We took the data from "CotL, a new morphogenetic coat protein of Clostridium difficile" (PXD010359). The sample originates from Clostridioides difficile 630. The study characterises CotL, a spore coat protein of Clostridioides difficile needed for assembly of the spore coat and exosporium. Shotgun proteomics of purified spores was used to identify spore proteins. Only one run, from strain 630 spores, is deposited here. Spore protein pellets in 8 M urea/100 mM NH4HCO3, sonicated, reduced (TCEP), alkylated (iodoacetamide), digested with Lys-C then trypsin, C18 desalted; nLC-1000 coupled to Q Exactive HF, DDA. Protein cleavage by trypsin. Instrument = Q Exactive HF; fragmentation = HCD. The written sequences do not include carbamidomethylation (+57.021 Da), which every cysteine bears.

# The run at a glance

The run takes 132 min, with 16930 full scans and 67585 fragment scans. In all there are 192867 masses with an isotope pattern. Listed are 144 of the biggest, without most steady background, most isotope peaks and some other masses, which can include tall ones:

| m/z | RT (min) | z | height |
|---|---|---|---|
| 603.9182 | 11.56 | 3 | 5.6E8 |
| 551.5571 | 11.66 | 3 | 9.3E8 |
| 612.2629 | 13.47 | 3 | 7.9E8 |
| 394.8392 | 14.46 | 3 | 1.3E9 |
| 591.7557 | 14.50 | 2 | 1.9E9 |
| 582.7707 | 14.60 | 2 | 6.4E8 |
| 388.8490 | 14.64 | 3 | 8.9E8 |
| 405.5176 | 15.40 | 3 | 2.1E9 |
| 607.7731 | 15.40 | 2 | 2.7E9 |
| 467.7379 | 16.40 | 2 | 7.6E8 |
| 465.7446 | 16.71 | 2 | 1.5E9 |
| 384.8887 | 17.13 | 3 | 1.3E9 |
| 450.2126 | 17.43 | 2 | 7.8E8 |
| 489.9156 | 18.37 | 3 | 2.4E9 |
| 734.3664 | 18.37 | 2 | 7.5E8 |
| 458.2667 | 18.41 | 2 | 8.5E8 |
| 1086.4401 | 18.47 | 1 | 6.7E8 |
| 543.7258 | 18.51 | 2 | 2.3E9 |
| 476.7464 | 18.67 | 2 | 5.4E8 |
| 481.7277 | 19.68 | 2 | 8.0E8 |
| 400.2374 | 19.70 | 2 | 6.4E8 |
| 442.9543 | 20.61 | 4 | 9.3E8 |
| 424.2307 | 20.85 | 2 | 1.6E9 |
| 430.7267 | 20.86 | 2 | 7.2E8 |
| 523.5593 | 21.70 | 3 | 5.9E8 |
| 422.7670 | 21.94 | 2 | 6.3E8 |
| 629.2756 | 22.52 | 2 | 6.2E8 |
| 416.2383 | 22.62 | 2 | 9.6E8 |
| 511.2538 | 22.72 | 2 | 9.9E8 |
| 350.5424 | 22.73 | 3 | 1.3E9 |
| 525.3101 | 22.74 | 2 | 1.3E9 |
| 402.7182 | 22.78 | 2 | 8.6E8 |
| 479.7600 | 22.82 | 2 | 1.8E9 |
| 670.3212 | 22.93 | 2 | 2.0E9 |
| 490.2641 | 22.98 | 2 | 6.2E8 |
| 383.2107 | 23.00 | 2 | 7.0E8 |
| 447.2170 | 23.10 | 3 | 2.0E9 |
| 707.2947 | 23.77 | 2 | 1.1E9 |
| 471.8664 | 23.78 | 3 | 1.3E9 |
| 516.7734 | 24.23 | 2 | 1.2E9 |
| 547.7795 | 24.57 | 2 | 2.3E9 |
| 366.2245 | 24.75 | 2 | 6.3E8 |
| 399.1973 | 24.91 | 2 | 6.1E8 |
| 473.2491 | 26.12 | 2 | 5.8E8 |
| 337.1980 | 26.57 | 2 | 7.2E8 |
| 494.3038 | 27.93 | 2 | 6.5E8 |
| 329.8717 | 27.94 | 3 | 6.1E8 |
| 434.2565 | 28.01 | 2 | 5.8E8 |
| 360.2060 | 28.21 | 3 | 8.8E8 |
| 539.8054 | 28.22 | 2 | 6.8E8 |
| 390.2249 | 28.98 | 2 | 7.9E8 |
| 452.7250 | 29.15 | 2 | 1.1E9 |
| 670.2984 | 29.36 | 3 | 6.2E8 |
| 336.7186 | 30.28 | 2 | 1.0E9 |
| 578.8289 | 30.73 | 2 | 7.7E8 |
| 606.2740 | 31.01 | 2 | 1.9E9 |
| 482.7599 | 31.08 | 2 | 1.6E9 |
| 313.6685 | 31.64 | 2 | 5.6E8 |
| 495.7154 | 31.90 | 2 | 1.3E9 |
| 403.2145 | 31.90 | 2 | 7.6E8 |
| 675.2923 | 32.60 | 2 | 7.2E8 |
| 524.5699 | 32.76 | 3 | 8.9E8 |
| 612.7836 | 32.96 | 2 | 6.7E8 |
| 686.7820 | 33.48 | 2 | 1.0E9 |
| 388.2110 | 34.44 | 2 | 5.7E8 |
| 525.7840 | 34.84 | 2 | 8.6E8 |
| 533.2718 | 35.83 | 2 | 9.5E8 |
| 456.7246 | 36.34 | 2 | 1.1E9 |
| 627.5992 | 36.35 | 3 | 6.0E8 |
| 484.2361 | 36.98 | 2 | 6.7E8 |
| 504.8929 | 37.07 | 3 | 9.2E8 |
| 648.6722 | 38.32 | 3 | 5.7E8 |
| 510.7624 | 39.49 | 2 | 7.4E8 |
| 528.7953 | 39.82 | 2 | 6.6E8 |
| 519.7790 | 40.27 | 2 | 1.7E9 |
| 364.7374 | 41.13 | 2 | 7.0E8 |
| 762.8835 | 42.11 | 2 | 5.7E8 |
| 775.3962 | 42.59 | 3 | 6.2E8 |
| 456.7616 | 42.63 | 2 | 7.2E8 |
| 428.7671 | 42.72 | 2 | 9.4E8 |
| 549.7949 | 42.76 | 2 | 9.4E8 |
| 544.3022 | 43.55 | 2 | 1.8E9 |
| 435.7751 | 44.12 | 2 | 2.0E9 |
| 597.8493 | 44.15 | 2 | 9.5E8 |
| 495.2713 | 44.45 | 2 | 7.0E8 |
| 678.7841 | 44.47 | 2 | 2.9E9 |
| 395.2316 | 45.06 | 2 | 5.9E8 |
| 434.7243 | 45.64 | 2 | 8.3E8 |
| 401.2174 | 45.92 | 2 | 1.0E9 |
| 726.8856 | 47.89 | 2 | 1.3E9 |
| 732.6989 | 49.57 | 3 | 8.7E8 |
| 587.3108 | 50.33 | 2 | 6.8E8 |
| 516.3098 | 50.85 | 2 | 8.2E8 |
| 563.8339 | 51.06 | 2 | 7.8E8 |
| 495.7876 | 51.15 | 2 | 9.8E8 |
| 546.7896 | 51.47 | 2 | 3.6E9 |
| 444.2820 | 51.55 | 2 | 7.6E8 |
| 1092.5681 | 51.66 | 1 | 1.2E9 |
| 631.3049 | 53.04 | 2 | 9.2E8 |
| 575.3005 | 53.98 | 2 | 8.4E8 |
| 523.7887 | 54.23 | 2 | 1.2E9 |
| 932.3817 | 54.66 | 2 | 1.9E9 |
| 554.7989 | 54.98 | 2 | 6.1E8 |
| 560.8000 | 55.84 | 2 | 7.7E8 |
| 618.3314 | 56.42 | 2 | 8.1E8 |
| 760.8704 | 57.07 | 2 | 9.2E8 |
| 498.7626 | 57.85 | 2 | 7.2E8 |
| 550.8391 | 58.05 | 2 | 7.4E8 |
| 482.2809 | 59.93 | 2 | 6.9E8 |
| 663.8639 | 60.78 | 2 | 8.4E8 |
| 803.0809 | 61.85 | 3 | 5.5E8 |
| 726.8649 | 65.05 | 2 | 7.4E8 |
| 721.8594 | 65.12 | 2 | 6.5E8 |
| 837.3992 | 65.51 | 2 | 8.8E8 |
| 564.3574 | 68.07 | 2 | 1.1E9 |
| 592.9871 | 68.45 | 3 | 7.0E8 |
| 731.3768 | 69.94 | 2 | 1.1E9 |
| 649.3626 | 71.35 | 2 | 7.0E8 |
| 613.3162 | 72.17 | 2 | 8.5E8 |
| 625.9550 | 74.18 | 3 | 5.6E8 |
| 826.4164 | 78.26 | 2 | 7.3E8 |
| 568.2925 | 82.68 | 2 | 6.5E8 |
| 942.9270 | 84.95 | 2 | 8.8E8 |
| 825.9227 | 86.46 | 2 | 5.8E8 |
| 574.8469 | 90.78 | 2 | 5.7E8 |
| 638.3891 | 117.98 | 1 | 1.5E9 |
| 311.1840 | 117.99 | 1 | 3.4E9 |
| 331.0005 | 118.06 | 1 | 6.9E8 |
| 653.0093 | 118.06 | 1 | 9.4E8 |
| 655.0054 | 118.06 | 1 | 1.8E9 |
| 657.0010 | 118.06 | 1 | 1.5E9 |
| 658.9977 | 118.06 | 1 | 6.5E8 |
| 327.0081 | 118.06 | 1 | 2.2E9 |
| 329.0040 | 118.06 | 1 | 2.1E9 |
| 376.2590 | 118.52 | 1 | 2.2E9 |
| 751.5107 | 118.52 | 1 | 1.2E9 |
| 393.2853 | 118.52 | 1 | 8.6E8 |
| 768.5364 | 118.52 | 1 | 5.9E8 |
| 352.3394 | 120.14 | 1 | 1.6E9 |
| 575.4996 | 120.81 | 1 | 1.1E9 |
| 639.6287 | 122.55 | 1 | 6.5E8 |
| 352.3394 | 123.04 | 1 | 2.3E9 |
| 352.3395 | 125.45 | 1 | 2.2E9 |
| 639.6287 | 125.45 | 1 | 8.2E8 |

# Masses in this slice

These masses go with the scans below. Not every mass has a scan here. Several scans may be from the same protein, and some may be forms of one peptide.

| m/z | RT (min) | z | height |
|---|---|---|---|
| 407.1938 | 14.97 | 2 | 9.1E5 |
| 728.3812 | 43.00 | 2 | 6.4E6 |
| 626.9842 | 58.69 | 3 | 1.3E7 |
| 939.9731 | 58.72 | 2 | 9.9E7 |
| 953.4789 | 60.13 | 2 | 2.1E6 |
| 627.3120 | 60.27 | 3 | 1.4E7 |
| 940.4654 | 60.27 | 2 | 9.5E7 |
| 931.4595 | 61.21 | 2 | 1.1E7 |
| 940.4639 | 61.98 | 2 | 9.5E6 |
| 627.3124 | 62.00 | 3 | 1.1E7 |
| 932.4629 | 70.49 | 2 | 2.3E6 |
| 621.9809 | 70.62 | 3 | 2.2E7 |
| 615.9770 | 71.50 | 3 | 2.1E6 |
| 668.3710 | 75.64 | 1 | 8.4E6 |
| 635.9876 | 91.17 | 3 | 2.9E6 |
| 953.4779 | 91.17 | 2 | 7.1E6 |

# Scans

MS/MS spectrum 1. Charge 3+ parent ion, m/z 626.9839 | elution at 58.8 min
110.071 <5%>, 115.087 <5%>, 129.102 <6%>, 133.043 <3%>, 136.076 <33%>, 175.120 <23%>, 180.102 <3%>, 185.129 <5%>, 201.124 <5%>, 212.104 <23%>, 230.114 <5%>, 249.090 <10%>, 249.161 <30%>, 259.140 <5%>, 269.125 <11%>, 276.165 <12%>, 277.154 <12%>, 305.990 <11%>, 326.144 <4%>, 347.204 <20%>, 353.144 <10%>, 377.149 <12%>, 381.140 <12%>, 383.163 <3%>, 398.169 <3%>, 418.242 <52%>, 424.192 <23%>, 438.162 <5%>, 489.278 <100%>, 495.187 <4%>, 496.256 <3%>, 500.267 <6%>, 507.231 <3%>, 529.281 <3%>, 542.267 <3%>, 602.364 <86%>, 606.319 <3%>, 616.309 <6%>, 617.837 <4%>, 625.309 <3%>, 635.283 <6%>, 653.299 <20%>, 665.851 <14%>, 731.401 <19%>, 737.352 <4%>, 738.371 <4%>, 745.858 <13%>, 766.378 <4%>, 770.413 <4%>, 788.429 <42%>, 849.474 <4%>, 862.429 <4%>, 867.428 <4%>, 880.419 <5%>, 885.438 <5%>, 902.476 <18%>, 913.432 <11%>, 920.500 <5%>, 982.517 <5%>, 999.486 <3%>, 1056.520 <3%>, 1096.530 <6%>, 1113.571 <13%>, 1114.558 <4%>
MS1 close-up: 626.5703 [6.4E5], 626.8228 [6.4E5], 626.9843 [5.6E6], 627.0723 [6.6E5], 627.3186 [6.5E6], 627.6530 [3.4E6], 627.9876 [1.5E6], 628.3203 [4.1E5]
Candidates, best first:
- YIM[+15.9949]TQLGGPNGELAAATR: confident, 99%
Interpreted peaks:
- Y immonium, 136.076
- y(1), 175.120
- int. LA, 185.129
- int. PN, 212.104
- int. TQ, 230.114
- int. M[+15.9949]T, 249.090
- a(2), 249.161
- b(2)-18, 259.140
- int. GPN, 269.125
- y(2), 276.165
- b(2), 277.154
- int. GGPN, 326.144
- y(3), 347.204
- int. M[+15.9949]TQ, 377.149
- int. PNGE, 398.169
- y(4), 418.242
- b(3), 424.192
- y(5), 489.278
- y(10)(2+), 500.267
- b(4)-18, 507.231
- y(6), 602.364
- b(5)-18, 635.283
- b(5), 653.299
- y(7), 731.401
- b(6), 766.378
- y(8)-18, 770.413
- y(8), 788.429
- b(8), 880.419
- y(9)-17, 885.438
- y(9), 902.476
- y(12)-17, 1096.530
- y(12), 1113.571

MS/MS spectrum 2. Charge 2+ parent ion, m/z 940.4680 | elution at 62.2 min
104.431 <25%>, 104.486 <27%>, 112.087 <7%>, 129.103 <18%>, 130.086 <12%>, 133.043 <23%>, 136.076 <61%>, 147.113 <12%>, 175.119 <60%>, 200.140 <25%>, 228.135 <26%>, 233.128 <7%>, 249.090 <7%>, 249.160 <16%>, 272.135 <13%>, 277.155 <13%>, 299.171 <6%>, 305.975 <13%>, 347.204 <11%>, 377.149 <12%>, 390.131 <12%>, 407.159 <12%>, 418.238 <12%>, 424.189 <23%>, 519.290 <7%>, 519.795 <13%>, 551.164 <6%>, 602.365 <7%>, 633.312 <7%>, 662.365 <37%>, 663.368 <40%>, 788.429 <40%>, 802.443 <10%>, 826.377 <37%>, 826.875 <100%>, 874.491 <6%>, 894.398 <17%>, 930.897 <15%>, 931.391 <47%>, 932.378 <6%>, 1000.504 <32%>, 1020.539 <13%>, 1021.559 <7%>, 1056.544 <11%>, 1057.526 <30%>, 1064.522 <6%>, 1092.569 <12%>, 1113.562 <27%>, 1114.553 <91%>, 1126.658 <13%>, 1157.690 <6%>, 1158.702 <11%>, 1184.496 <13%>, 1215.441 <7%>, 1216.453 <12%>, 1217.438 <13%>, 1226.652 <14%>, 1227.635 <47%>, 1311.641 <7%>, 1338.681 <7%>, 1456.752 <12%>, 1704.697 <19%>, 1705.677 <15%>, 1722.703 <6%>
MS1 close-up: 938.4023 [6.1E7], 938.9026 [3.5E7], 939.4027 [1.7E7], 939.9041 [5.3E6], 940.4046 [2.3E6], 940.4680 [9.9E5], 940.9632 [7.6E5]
Relative to scan 1, this peptide measures about 0.99 Da heavier. Shared peaks include that scan's b(2), b(3), y(1), y(3), y(4), y(6) and y(8). Shifted by that mass: that scan's y(12) to 1114.553.
Candidates, best first:
- YIM[+15.9949]TQLGGPN[+0.9840]GELAAATR: confident, 98%
Interpreted peaks:
- R-17 immonium, 112.087
- Y immonium, 136.076
- y(1), 175.119
- int. LGG, 228.135
- a(2), 249.160
- b(2), 277.155
- int. QLG, 299.171
- y(3), 347.204
- int. M[+15.9949]TQ, 377.149
- y(4), 418.238
- b(3), 424.189
- y(6), 602.365
- y(8), 788.429
- y(10), 1000.504
- y(11), 1057.526
- y(12), 1114.553
- y(13), 1227.635
- y(14)-17, 1338.681
- y(15), 1456.752

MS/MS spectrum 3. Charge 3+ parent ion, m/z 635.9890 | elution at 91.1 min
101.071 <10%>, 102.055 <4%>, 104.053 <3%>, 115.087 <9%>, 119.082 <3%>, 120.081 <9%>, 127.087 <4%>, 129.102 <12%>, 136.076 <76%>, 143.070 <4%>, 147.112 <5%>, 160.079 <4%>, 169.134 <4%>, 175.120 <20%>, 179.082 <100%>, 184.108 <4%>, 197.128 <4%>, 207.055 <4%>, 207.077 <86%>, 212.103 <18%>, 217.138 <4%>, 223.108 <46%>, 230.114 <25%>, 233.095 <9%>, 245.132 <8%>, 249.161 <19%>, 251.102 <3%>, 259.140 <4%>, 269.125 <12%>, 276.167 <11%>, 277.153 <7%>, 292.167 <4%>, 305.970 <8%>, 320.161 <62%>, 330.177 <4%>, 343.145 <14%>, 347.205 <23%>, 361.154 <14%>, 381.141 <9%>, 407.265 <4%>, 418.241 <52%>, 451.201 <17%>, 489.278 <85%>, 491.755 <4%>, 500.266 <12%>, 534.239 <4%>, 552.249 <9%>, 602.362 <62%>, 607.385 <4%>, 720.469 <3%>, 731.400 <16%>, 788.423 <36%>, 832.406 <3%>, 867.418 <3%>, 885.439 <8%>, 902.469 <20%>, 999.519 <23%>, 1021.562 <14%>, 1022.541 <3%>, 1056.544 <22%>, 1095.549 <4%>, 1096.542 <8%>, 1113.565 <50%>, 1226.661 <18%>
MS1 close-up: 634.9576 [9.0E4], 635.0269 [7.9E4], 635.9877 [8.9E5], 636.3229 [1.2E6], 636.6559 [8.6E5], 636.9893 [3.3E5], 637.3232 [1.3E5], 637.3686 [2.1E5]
Against scan 1, the neutral mass is about 27.02 Da heavier. Shared peaks include scan 1's y(4), y(5), y(6), y(7), y(8), y(9), y(10)(2+) and y(12). Shifted by that mass: scan 1's b(3) to 451.201.
Candidates, best first:
- [+43.0058]-YIMTQLGGPNGELAAATR: fairly confident, 90%
Interpreted peaks:
- Q immonium, 101.071
- E immonium, 102.055
- M immonium, 104.053
- Y immonium, 136.076
- y(1), 175.120
- a(1), 179.082
- int. PN-28, 184.108
- b(1), 207.077
- int. PN, 212.103
- int. IM-28, 217.138
- int. TQ, 230.114
- int. MT, 233.095
- int. IM, 245.132
- y(2)-17, 259.140
- int. GPN, 269.125
- y(2), 276.167
- a(2), 292.167
- b(2), 320.161
- y(3)-17, 330.177
- int. MTQ-18, 343.145
- y(3), 347.205
- int. MTQ, 361.154
- y(4), 418.241
- b(3), 451.201
- y(5), 489.278
- y(10)-17(2+), 491.755
- y(10)(2+), 500.266
- b(4)-18, 534.239
- b(4), 552.249
- y(6), 602.362
- y(7), 731.400
- y(8), 788.423
- b(7)-18, 832.406
- y(9)-17, 885.439
- y(9), 902.469
- y(10), 999.519
- y(11), 1056.544
- y(12)-18, 1095.549
- y(12)-17, 1096.542
- y(12), 1113.565

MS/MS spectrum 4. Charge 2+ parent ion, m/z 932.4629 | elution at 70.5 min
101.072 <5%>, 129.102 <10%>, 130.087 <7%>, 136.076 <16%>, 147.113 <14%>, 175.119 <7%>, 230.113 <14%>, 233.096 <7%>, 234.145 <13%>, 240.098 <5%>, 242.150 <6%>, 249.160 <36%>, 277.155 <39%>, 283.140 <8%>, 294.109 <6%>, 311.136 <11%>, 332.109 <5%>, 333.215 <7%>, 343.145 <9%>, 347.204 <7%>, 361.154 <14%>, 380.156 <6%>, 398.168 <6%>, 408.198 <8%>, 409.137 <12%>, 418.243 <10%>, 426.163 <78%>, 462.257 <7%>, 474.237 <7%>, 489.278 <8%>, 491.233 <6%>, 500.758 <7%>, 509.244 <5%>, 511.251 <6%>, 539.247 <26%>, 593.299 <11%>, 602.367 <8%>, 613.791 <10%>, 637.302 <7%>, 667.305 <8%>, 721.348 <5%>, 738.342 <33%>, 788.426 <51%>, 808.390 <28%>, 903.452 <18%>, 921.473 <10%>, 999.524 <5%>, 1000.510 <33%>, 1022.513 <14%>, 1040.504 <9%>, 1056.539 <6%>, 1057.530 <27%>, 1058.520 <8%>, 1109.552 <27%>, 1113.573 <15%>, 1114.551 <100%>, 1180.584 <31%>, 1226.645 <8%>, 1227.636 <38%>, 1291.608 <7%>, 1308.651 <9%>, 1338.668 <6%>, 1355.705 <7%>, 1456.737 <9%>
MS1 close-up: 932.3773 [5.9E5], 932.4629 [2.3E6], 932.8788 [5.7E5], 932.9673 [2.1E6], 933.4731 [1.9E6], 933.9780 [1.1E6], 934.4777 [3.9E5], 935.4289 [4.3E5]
Relative to scan 2, this peptide measures about 16.01 Da lighter. The peaks in common include that scan's y(4), y(6), y(8), y(10), y(11), y(12), y(13) and y(15).
Candidates, best first:
- YIMTQLGGPN[+0.9840]GELAAATR: confident, 99%
Interpreted peaks:
- Q immonium, 101.072
- Y immonium, 136.076
- y(1), 175.119
- int. TQ, 230.113
- int. MT, 233.096
- int. QL, 242.150
- a(2), 249.160
- b(2), 277.155
- int. MTQ-18, 343.145
- y(3), 347.204
- int. MTQ, 361.154
- b(3), 408.198
- y(4), 418.243
- int. IMTQ, 474.237
- y(5), 489.278
- b(4)-18, 491.233
- y(10)(2+), 500.758
- b(4), 509.244
- y(6), 602.367
- b(5), 637.302
- y(8), 788.426
- y(9), 903.452
- y(10), 1000.510
- y(11)-17, 1040.504
- y(11), 1057.530
- y(12), 1114.551
- y(13), 1227.636
- y(14)-17, 1338.668
- y(14), 1355.705
- y(15), 1456.737

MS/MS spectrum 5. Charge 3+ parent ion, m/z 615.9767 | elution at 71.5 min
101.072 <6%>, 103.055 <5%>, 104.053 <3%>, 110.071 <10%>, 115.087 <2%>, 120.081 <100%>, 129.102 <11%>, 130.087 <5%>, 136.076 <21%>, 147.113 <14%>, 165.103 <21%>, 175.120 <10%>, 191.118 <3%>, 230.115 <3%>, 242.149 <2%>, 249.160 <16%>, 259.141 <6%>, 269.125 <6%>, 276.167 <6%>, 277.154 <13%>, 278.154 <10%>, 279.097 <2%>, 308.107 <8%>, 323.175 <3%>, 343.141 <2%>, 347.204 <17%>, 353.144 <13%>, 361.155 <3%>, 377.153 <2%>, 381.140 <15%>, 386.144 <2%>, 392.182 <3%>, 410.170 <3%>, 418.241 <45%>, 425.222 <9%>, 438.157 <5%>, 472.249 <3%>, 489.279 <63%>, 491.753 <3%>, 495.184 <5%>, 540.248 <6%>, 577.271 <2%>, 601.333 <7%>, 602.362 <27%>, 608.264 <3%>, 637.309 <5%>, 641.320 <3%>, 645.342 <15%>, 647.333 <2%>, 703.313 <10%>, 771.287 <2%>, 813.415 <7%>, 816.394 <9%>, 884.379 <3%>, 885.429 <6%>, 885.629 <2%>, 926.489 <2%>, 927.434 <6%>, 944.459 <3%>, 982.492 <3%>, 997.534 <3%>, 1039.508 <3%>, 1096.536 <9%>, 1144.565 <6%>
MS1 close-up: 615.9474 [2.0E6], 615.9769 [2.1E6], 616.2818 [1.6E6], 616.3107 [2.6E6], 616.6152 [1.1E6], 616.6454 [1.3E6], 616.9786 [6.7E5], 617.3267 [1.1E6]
Against scan 4, the neutral mass is about 18.00 Da lighter. The peaks in common include that scan's b(2), b(5), y(1), y(3), y(4), y(5) and y(6). Shifted by that mass, divided by the ion's charge: that scan's y(9) to 885.429, y(10) to 982.492, y(10)(2+) to 491.753, y(11) to 1039.508, y(12) to 1096.536.
Candidates, best first:
- YIMTQLGGPN[-17.0265]GELAAATR: leaning, 70%
Interpreted peaks:
- Q immonium, 101.072
- M immonium, 104.053
- Y immonium, 136.076
- y(3)-18(2+), 165.103
- y(1), 175.120
- int. TQ, 230.115
- int. QL, 242.149
- a(2), 249.160
- b(2)-18, 259.141
- y(2), 276.167
- b(2), 277.154
- int. MTQ-18, 343.141
- y(3), 347.204
- int. MTQ, 361.155
- int. PN[-17.0265]GE, 381.140
- y(4), 418.241
- y(5)-17, 472.249
- y(5), 489.279
- y(10)(2+), 491.753
- y(6), 602.362
- b(5), 637.309
- y(9), 885.429
- b(9)-17, 944.459
- y(10), 982.492
- y(11), 1039.508
- y(12), 1096.536

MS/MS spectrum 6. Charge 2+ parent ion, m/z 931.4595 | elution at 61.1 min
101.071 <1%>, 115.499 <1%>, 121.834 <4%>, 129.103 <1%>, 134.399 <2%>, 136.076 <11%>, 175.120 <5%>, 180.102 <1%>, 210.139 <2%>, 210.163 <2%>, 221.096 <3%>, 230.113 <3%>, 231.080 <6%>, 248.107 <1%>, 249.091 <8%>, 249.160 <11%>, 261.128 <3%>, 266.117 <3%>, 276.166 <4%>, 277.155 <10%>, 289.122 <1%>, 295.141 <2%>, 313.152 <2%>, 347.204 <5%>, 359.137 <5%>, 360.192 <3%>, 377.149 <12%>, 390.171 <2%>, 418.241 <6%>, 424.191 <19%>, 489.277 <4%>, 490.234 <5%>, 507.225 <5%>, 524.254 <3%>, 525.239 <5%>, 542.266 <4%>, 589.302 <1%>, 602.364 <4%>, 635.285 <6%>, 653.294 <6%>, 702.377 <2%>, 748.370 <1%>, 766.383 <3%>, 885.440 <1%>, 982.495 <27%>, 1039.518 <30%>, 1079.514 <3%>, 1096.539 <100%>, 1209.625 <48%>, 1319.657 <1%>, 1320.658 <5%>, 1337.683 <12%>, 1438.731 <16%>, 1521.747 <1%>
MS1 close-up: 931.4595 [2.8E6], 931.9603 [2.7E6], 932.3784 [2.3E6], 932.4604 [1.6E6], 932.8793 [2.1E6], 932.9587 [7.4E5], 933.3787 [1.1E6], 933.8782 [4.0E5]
Relative to scan 1, this peptide measures about 17.03 Da lighter. Shared peaks include scan 1's b(5), b(6), y(1), y(2), y(3), y(4), y(5) and y(6). Shifted by that mass: that scan's y(9) to 885.440, y(12) to 1096.539.
Candidates, best first:
- YIM[+15.9949]TQLGGPN[-17.0265]GELAAATR: leaning, 70%
Interpreted peaks:
- Q immonium, 101.071
- Y immonium, 136.076
- y(1), 175.120
- int. M[+15.9949]T-28, 221.096
- int. TQ, 230.113
- int. M[+15.9949]T-18, 231.080
- int. M[+15.9949]T, 249.091
- a(2), 249.160
- int. IM[+15.9949], 261.128
- y(2), 276.166
- b(2), 277.155
- y(3), 347.204
- int. M[+15.9949]TQ-18, 359.137
- b(3)-64, 360.192
- int. M[+15.9949]TQ, 377.149
- y(4), 418.241
- b(3), 424.191
- y(5), 489.277
- int. IM[+15.9949]TQ, 490.234
- b(4)-18, 507.225
- b(4), 525.239
- b(5)-64, 589.302
- y(6), 602.364
- b(5)-18, 635.285
- b(5), 653.294
- b(6)-18, 748.370
- b(6), 766.383
- y(9), 885.440
- y(10), 982.495
- y(11), 1039.518
- y(12)-17, 1079.514
- y(12), 1096.539
- y(13), 1209.625
- y(14)-17, 1320.658
- y(14), 1337.683
- y(15), 1438.731

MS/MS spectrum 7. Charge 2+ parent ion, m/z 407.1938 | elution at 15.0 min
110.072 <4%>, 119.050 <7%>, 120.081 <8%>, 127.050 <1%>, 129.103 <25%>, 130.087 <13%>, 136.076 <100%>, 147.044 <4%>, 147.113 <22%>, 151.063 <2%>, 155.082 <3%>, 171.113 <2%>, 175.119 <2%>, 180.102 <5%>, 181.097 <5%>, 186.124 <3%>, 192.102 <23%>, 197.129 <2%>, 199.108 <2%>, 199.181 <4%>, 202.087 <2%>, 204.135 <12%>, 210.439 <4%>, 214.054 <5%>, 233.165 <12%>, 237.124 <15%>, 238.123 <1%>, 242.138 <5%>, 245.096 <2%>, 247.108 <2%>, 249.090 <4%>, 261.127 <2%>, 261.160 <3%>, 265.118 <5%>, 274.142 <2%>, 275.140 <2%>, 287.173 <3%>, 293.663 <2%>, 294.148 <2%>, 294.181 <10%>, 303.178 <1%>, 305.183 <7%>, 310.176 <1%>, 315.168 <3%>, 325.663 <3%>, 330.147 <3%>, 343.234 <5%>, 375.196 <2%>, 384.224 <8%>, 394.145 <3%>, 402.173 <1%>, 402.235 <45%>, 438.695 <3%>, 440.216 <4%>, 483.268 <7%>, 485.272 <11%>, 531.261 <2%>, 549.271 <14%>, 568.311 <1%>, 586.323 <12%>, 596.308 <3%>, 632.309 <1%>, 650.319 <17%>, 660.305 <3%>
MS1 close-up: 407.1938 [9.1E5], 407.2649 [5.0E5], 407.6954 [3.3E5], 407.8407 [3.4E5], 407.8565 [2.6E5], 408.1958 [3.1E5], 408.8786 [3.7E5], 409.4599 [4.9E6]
Candidates, best first:
- YTM[+15.9949]PTGK: confident, 99%
Interpreted peaks:
- y(1)-18, 129.103
- y(1)-17, 130.087
- Y immonium, 136.076
- y(1), 147.113
- int. PT-28, 171.113
- int. PT-18, 181.097
- y(2)-18, 186.124
- int. PT, 199.108
- y(2), 204.135
- a(2), 237.124
- int. M[+15.9949]P, 245.096
- b(2)-18, 247.108
- int. TM[+15.9949], 249.090
- b(2), 265.118
- y(5)(2+), 275.140
- y(3)-18, 287.173
- y(6)-64(2+), 293.663
- y(3), 305.183
- y(6)(2+), 325.663
- p-64(2+), 375.196
- y(4)-18, 384.224
- b(3)-18, 394.145
- y(4), 402.235
- y(5)-64, 485.272
- y(5)-18, 531.261
- y(5), 549.271
- y(6)-64, 586.323
- y(6)-18, 632.309
- y(6), 650.319

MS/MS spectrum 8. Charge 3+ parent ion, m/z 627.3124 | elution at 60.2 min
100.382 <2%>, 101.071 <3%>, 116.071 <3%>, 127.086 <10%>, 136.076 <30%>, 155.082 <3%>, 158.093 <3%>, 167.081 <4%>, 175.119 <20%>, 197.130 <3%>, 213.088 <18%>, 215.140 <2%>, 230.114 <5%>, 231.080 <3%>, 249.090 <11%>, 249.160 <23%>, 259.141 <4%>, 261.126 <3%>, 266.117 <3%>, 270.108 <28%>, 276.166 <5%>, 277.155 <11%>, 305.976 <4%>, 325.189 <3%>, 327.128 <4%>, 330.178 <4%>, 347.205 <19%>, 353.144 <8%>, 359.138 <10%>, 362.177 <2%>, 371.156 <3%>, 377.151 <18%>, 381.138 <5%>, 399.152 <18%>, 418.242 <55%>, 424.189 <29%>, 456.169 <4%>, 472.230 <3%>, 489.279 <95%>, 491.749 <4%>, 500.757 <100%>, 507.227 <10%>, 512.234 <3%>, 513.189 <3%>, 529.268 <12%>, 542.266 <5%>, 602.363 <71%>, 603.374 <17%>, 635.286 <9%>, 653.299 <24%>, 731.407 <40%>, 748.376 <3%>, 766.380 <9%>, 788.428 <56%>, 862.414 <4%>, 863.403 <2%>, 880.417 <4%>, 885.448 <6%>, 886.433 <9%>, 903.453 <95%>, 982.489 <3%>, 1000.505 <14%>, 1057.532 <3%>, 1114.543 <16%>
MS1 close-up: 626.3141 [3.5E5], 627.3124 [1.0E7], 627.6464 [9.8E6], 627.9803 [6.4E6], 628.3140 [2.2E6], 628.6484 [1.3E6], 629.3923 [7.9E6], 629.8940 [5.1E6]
Same neutral mass as scan 2, in a different charge state, but 2 min earlier. Recurring here: scan 2's y(1), y(3), y(4), y(6), y(8), y(10), y(11) and y(12).
Candidates, best first:
- YIM[+15.9949]TQLGGPN[+0.9840]GELAAATR: confident, 99%
Interpreted peaks:
- Q immonium, 101.071
- int. GP-28, 127.086
- Y immonium, 136.076
- int. GP, 155.082
- y(1)-17, 158.093
- y(1), 175.119
- int. PN[+0.9840], 213.088
- int. TQ, 230.114
- int. M[+15.9949]T-18, 231.080
- int. M[+15.9949]T, 249.090
- a(2), 249.160
- b(2)-18, 259.141
- int. IM[+15.9949], 261.126
- int. GPN[+0.9840], 270.108
- y(2), 276.166
- b(2), 277.155
- int. LGGP, 325.189
- int. GGPN[+0.9840], 327.128
- y(3)-17, 330.178
- y(3), 347.205
- int. M[+15.9949]TQ-18, 359.138
- int. IM[+15.9949]T, 362.177
- int. M[+15.9949]TQ, 377.151
- int. PN[+0.9840]GE, 399.152
- y(4), 418.242
- b(3), 424.189
- y(5), 489.279
- y(10)-18(2+), 491.749
- y(10)(2+), 500.757
- b(4)-18, 507.227
- int. PN[+0.9840]GEL, 512.234
- y(11)(2+), 529.268
- y(6), 602.363
- b(5)-18, 635.286
- b(5), 653.299
- y(7), 731.407
- b(6)-18, 748.376
- b(6), 766.380
- y(8), 788.428
- b(8)-18, 862.414
- b(8)-17, 863.403
- b(8), 880.417
- y(9)-18, 885.448
- y(9)-17, 886.433
- y(9), 903.453
- y(10)-18, 982.489
- y(10), 1000.505
- y(11), 1057.532
- y(12), 1114.543

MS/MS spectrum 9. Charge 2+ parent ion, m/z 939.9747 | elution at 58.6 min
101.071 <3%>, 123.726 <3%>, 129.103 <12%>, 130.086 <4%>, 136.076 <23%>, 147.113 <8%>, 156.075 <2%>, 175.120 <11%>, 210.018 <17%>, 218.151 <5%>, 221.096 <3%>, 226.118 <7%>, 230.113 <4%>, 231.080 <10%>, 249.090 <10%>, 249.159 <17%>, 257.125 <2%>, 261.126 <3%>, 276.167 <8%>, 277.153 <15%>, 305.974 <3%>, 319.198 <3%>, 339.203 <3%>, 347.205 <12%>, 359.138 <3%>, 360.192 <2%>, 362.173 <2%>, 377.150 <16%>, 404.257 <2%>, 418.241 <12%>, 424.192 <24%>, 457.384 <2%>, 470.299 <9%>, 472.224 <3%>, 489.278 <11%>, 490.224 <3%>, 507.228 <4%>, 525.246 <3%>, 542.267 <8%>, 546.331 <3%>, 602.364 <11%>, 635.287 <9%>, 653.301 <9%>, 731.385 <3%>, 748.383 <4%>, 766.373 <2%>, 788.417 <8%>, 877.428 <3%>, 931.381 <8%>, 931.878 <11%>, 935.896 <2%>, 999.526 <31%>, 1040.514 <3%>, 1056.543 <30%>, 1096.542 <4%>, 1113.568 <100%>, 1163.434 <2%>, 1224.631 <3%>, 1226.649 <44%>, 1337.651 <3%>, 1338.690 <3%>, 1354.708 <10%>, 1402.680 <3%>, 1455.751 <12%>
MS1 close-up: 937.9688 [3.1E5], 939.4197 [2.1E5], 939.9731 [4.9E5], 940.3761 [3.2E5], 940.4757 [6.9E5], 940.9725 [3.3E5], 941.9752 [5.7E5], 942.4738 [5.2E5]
The same neutral mass as scan 1, in a different charge state and at about the same time. Recurring here: that scan's y(1), y(2), y(3), y(4), y(5), y(6), y(8) and y(12).
Candidates, best first:
- YIM[+15.9949]TQLGGPNGELAAATR: confident, 99%
Interpreted peaks:
- Q immonium, 101.071
- Y immonium, 136.076
- y(1), 175.120
- int. M[+15.9949]T-28, 221.096
- int. TQ, 230.113
- int. M[+15.9949]T-18, 231.080
- int. M[+15.9949]T, 249.090
- a(2), 249.159
- int. IM[+15.9949], 261.126
- y(2), 276.167
- b(2), 277.153
- y(3), 347.205
- int. M[+15.9949]TQ-18, 359.138
- b(3)-64, 360.192
- int. IM[+15.9949]T, 362.173
- int. M[+15.9949]TQ, 377.150
- y(4), 418.241
- b(3), 424.192
- y(5), 489.278
- b(4)-18, 507.228
- b(4), 525.246
- y(6), 602.364
- b(5)-18, 635.287
- b(5), 653.301
- b(6)-18, 748.383
- b(6), 766.373
- y(8), 788.417
- y(10), 999.526
- y(11), 1056.543
- y(12)-17, 1096.542
- y(12), 1113.568
- y(13), 1226.649
- y(14), 1354.708
- y(15), 1455.751

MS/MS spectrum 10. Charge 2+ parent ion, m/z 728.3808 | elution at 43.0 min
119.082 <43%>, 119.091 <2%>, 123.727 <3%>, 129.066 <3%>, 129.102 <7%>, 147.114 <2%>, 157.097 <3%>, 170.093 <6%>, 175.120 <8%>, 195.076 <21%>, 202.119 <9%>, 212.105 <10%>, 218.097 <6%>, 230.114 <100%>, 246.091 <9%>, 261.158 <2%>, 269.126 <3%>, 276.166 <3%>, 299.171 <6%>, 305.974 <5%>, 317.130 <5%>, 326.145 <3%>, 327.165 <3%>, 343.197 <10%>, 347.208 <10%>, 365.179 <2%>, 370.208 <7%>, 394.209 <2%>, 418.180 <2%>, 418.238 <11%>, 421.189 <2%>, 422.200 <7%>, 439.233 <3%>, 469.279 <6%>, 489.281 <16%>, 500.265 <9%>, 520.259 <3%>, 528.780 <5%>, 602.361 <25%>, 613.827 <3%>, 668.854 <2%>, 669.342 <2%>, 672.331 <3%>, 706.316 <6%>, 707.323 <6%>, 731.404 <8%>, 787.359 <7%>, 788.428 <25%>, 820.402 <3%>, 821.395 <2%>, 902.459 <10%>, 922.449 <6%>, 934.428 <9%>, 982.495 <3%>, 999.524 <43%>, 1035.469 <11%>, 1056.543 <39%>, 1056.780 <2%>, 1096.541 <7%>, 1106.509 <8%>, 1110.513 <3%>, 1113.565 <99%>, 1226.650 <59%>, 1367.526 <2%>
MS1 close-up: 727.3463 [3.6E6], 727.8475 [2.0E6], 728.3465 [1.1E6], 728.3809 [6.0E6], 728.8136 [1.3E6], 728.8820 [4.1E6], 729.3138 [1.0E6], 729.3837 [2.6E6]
Against scan 4, the neutral mass is about 408.16 Da lighter. The peaks in common include scan 4's y(1), y(3), y(4), y(5), y(6) and y(8).
Candidates, best first:
- TQLGGPNGELAAATR: confident, 99%
Interpreted peaks:
- y(1), 175.120
- a(2), 202.119
- b(2)-18, 212.105
- b(2), 230.114
- int. GPN, 269.126
- y(2), 276.166
- int. QLG, 299.171
- int. GGPN, 326.145
- b(3), 343.197
- y(3), 347.208
- y(4), 418.238
- b(5)-18, 439.233
- y(5), 489.281
- y(10)(2+), 500.265
- y(11)-17(2+), 520.259
- y(11)(2+), 528.780
- y(6), 602.361
- y(13)(2+), 613.827
- y(14)-18(2+), 668.854
- y(14)-17(2+), 669.342
- y(7), 731.404
- y(8), 788.428
- y(9), 902.459
- y(10)-17, 982.495
- y(10), 999.524
- y(11), 1056.543
- y(12)-17, 1096.541
- y(12), 1113.565
- y(13), 1226.650

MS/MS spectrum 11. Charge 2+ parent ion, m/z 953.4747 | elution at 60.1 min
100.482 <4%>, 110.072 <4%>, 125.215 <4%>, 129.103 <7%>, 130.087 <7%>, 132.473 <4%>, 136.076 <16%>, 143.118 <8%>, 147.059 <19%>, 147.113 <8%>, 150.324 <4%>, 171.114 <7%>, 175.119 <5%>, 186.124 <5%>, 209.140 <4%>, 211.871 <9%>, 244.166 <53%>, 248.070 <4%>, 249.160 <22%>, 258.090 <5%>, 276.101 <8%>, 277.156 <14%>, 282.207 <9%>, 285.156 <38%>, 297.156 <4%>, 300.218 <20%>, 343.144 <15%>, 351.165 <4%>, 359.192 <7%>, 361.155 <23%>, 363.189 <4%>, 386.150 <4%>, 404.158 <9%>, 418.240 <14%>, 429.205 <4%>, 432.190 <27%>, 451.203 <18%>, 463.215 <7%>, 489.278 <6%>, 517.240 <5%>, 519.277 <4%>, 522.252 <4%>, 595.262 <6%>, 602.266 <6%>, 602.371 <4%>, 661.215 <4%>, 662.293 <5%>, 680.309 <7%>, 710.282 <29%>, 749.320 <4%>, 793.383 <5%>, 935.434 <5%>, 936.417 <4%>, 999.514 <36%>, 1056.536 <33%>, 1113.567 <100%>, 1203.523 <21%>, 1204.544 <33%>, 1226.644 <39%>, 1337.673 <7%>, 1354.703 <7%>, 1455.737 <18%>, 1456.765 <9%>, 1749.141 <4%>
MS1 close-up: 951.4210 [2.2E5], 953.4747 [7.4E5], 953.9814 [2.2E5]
Candidates, best first:
- [+43.0058]-YIMTQLGGPNGELAAATR: tentative, 40%
Interpreted peaks:
- Y immonium, 136.076
- y(1), 175.119
- int. MTQ-18, 343.144
- int. MTQ, 361.155
- y(4), 418.240
- b(3), 451.203
- y(5), 489.278
- y(6), 602.371
- b(5)-18, 662.293
- b(5), 680.309
- b(6), 793.383
- y(10), 999.514
- y(11), 1056.536
- y(12), 1113.567
- y(13), 1226.644
- y(14)-17, 1337.673
- y(14), 1354.703
- y(15), 1455.737

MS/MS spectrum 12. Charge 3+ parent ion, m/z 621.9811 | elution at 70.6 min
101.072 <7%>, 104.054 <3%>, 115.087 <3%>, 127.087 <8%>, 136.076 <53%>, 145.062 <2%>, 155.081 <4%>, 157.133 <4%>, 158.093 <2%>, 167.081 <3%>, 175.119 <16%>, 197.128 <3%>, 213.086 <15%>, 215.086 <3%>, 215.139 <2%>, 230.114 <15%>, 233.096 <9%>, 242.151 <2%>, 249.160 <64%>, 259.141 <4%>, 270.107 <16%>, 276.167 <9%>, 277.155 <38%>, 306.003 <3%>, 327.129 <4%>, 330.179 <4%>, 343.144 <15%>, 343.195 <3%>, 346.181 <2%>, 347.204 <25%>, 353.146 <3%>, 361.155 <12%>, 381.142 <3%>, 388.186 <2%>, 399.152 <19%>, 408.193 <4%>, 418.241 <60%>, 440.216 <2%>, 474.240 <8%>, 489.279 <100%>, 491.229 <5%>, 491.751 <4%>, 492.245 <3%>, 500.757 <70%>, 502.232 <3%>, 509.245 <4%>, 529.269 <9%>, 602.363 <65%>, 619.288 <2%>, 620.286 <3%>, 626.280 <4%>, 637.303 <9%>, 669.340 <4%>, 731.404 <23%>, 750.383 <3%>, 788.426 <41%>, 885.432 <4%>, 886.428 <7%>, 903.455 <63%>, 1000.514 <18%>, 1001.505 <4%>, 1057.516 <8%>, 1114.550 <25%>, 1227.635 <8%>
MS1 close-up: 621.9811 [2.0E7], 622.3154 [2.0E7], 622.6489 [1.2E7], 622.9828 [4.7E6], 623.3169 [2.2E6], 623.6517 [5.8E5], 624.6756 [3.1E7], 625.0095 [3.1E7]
The same neutral mass as scan 4, in a different charge state and at about the same time. The peaks in common include that scan's y(5), y(6), y(8), y(9), y(10), y(10)(2+), y(12) and y(13).
Candidates, best first:
- YIMTQLGGPN[+0.9840]GELAAATR: confident, 99%
Interpreted peaks:
- Q immonium, 101.072
- M immonium, 104.054
- int. GP-28, 127.087
- Y immonium, 136.076
- int. GP, 155.081
- y(1)-17, 158.093
- y(1), 175.119
- int. PN[+0.9840], 213.086
- int. MT-18, 215.086
- int. TQ, 230.114
- int. MT, 233.096
- int. QL, 242.151
- a(2), 249.160
- b(2)-18, 259.141
- int. GPN[+0.9840], 270.107
- y(2), 276.167
- b(2), 277.155
- int. GGPN[+0.9840], 327.129
- y(3)-17, 330.179
- int. MTQ-18, 343.144
- int. TQL, 343.195
- int. IMT, 346.181
- y(3), 347.204
- int. MTQ, 361.155
- int. PN[+0.9840]GE, 399.152
- b(3), 408.193
- y(4), 418.241
- int. IMTQ, 474.240
- y(5), 489.279
- b(4)-18, 491.229
- y(10)-18(2+), 491.751
- y(10)-17(2+), 492.245
- y(10)(2+), 500.757
- b(4), 509.245
- y(11)(2+), 529.269
- y(6), 602.363
- b(5)-18, 619.288
- b(5), 637.303
- y(14)-18(2+), 669.340
- y(7), 731.404
- b(6), 750.383
- y(8), 788.426
- y(9)-17, 886.428
- y(9), 903.455
- y(10), 1000.514
- y(12), 1114.550
- y(13), 1227.635

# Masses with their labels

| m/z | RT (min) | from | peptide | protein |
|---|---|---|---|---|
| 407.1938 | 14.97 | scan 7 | YTM[+15.9949]PTGK | cotCB |
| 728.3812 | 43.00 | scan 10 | TQLGGPNGELAAATR | cotCB |
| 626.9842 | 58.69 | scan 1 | YIM[+15.9949]TQLGGPNGELAAATR | cotCB |
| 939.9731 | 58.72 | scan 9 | YIM[+15.9949]TQLGGPNGELAAATR | cotCB |
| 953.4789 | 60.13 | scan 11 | [+43.0058]-YIMTQLGGPNGELAAATR (only a guess) | cotCB, if the peptide is right |
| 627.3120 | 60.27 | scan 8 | YIM[+15.9949]TQLGGPN[+0.9840]GELAAATR | cotCB |
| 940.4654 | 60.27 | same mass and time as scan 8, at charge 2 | YIM[+15.9949]TQLGGPN[+0.9840]GELAAATR | cotCB |
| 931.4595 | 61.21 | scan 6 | YIM[+15.9949]TQLGGPN[-17.0265]GELAAATR (uncertain) | cotCB, if the peptide is right |
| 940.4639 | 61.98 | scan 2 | YIM[+15.9949]TQLGGPN[+0.9840]GELAAATR | cotCB |
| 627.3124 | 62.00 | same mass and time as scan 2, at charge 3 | YIM[+15.9949]TQLGGPN[+0.9840]GELAAATR | cotCB |
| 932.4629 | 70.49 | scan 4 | YIMTQLGGPN[+0.9840]GELAAATR | cotCB |
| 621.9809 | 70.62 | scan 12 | YIMTQLGGPN[+0.9840]GELAAATR | cotCB |
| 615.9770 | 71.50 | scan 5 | YIMTQLGGPN[-17.0265]GELAAATR (uncertain) | cotCB, if the peptide is right |
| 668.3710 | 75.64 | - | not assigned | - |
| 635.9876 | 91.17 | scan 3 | [+43.0058]-YIMTQLGGPNGELAAATR | cotCB |
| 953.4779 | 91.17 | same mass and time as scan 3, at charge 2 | [+43.0058]-YIMTQLGGPNGELAAATR | cotCB |

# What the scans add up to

- Scans 1, 2, 3, 4, 7, 8, 9, 10 and 12: 3 peptides of Spore-coat protein, manganese catalase (cotCB, Q189E4). These scans cover residues 24-41 and 47-53 of its 190 residues. Scans 5, 6 and 11 may belong here too.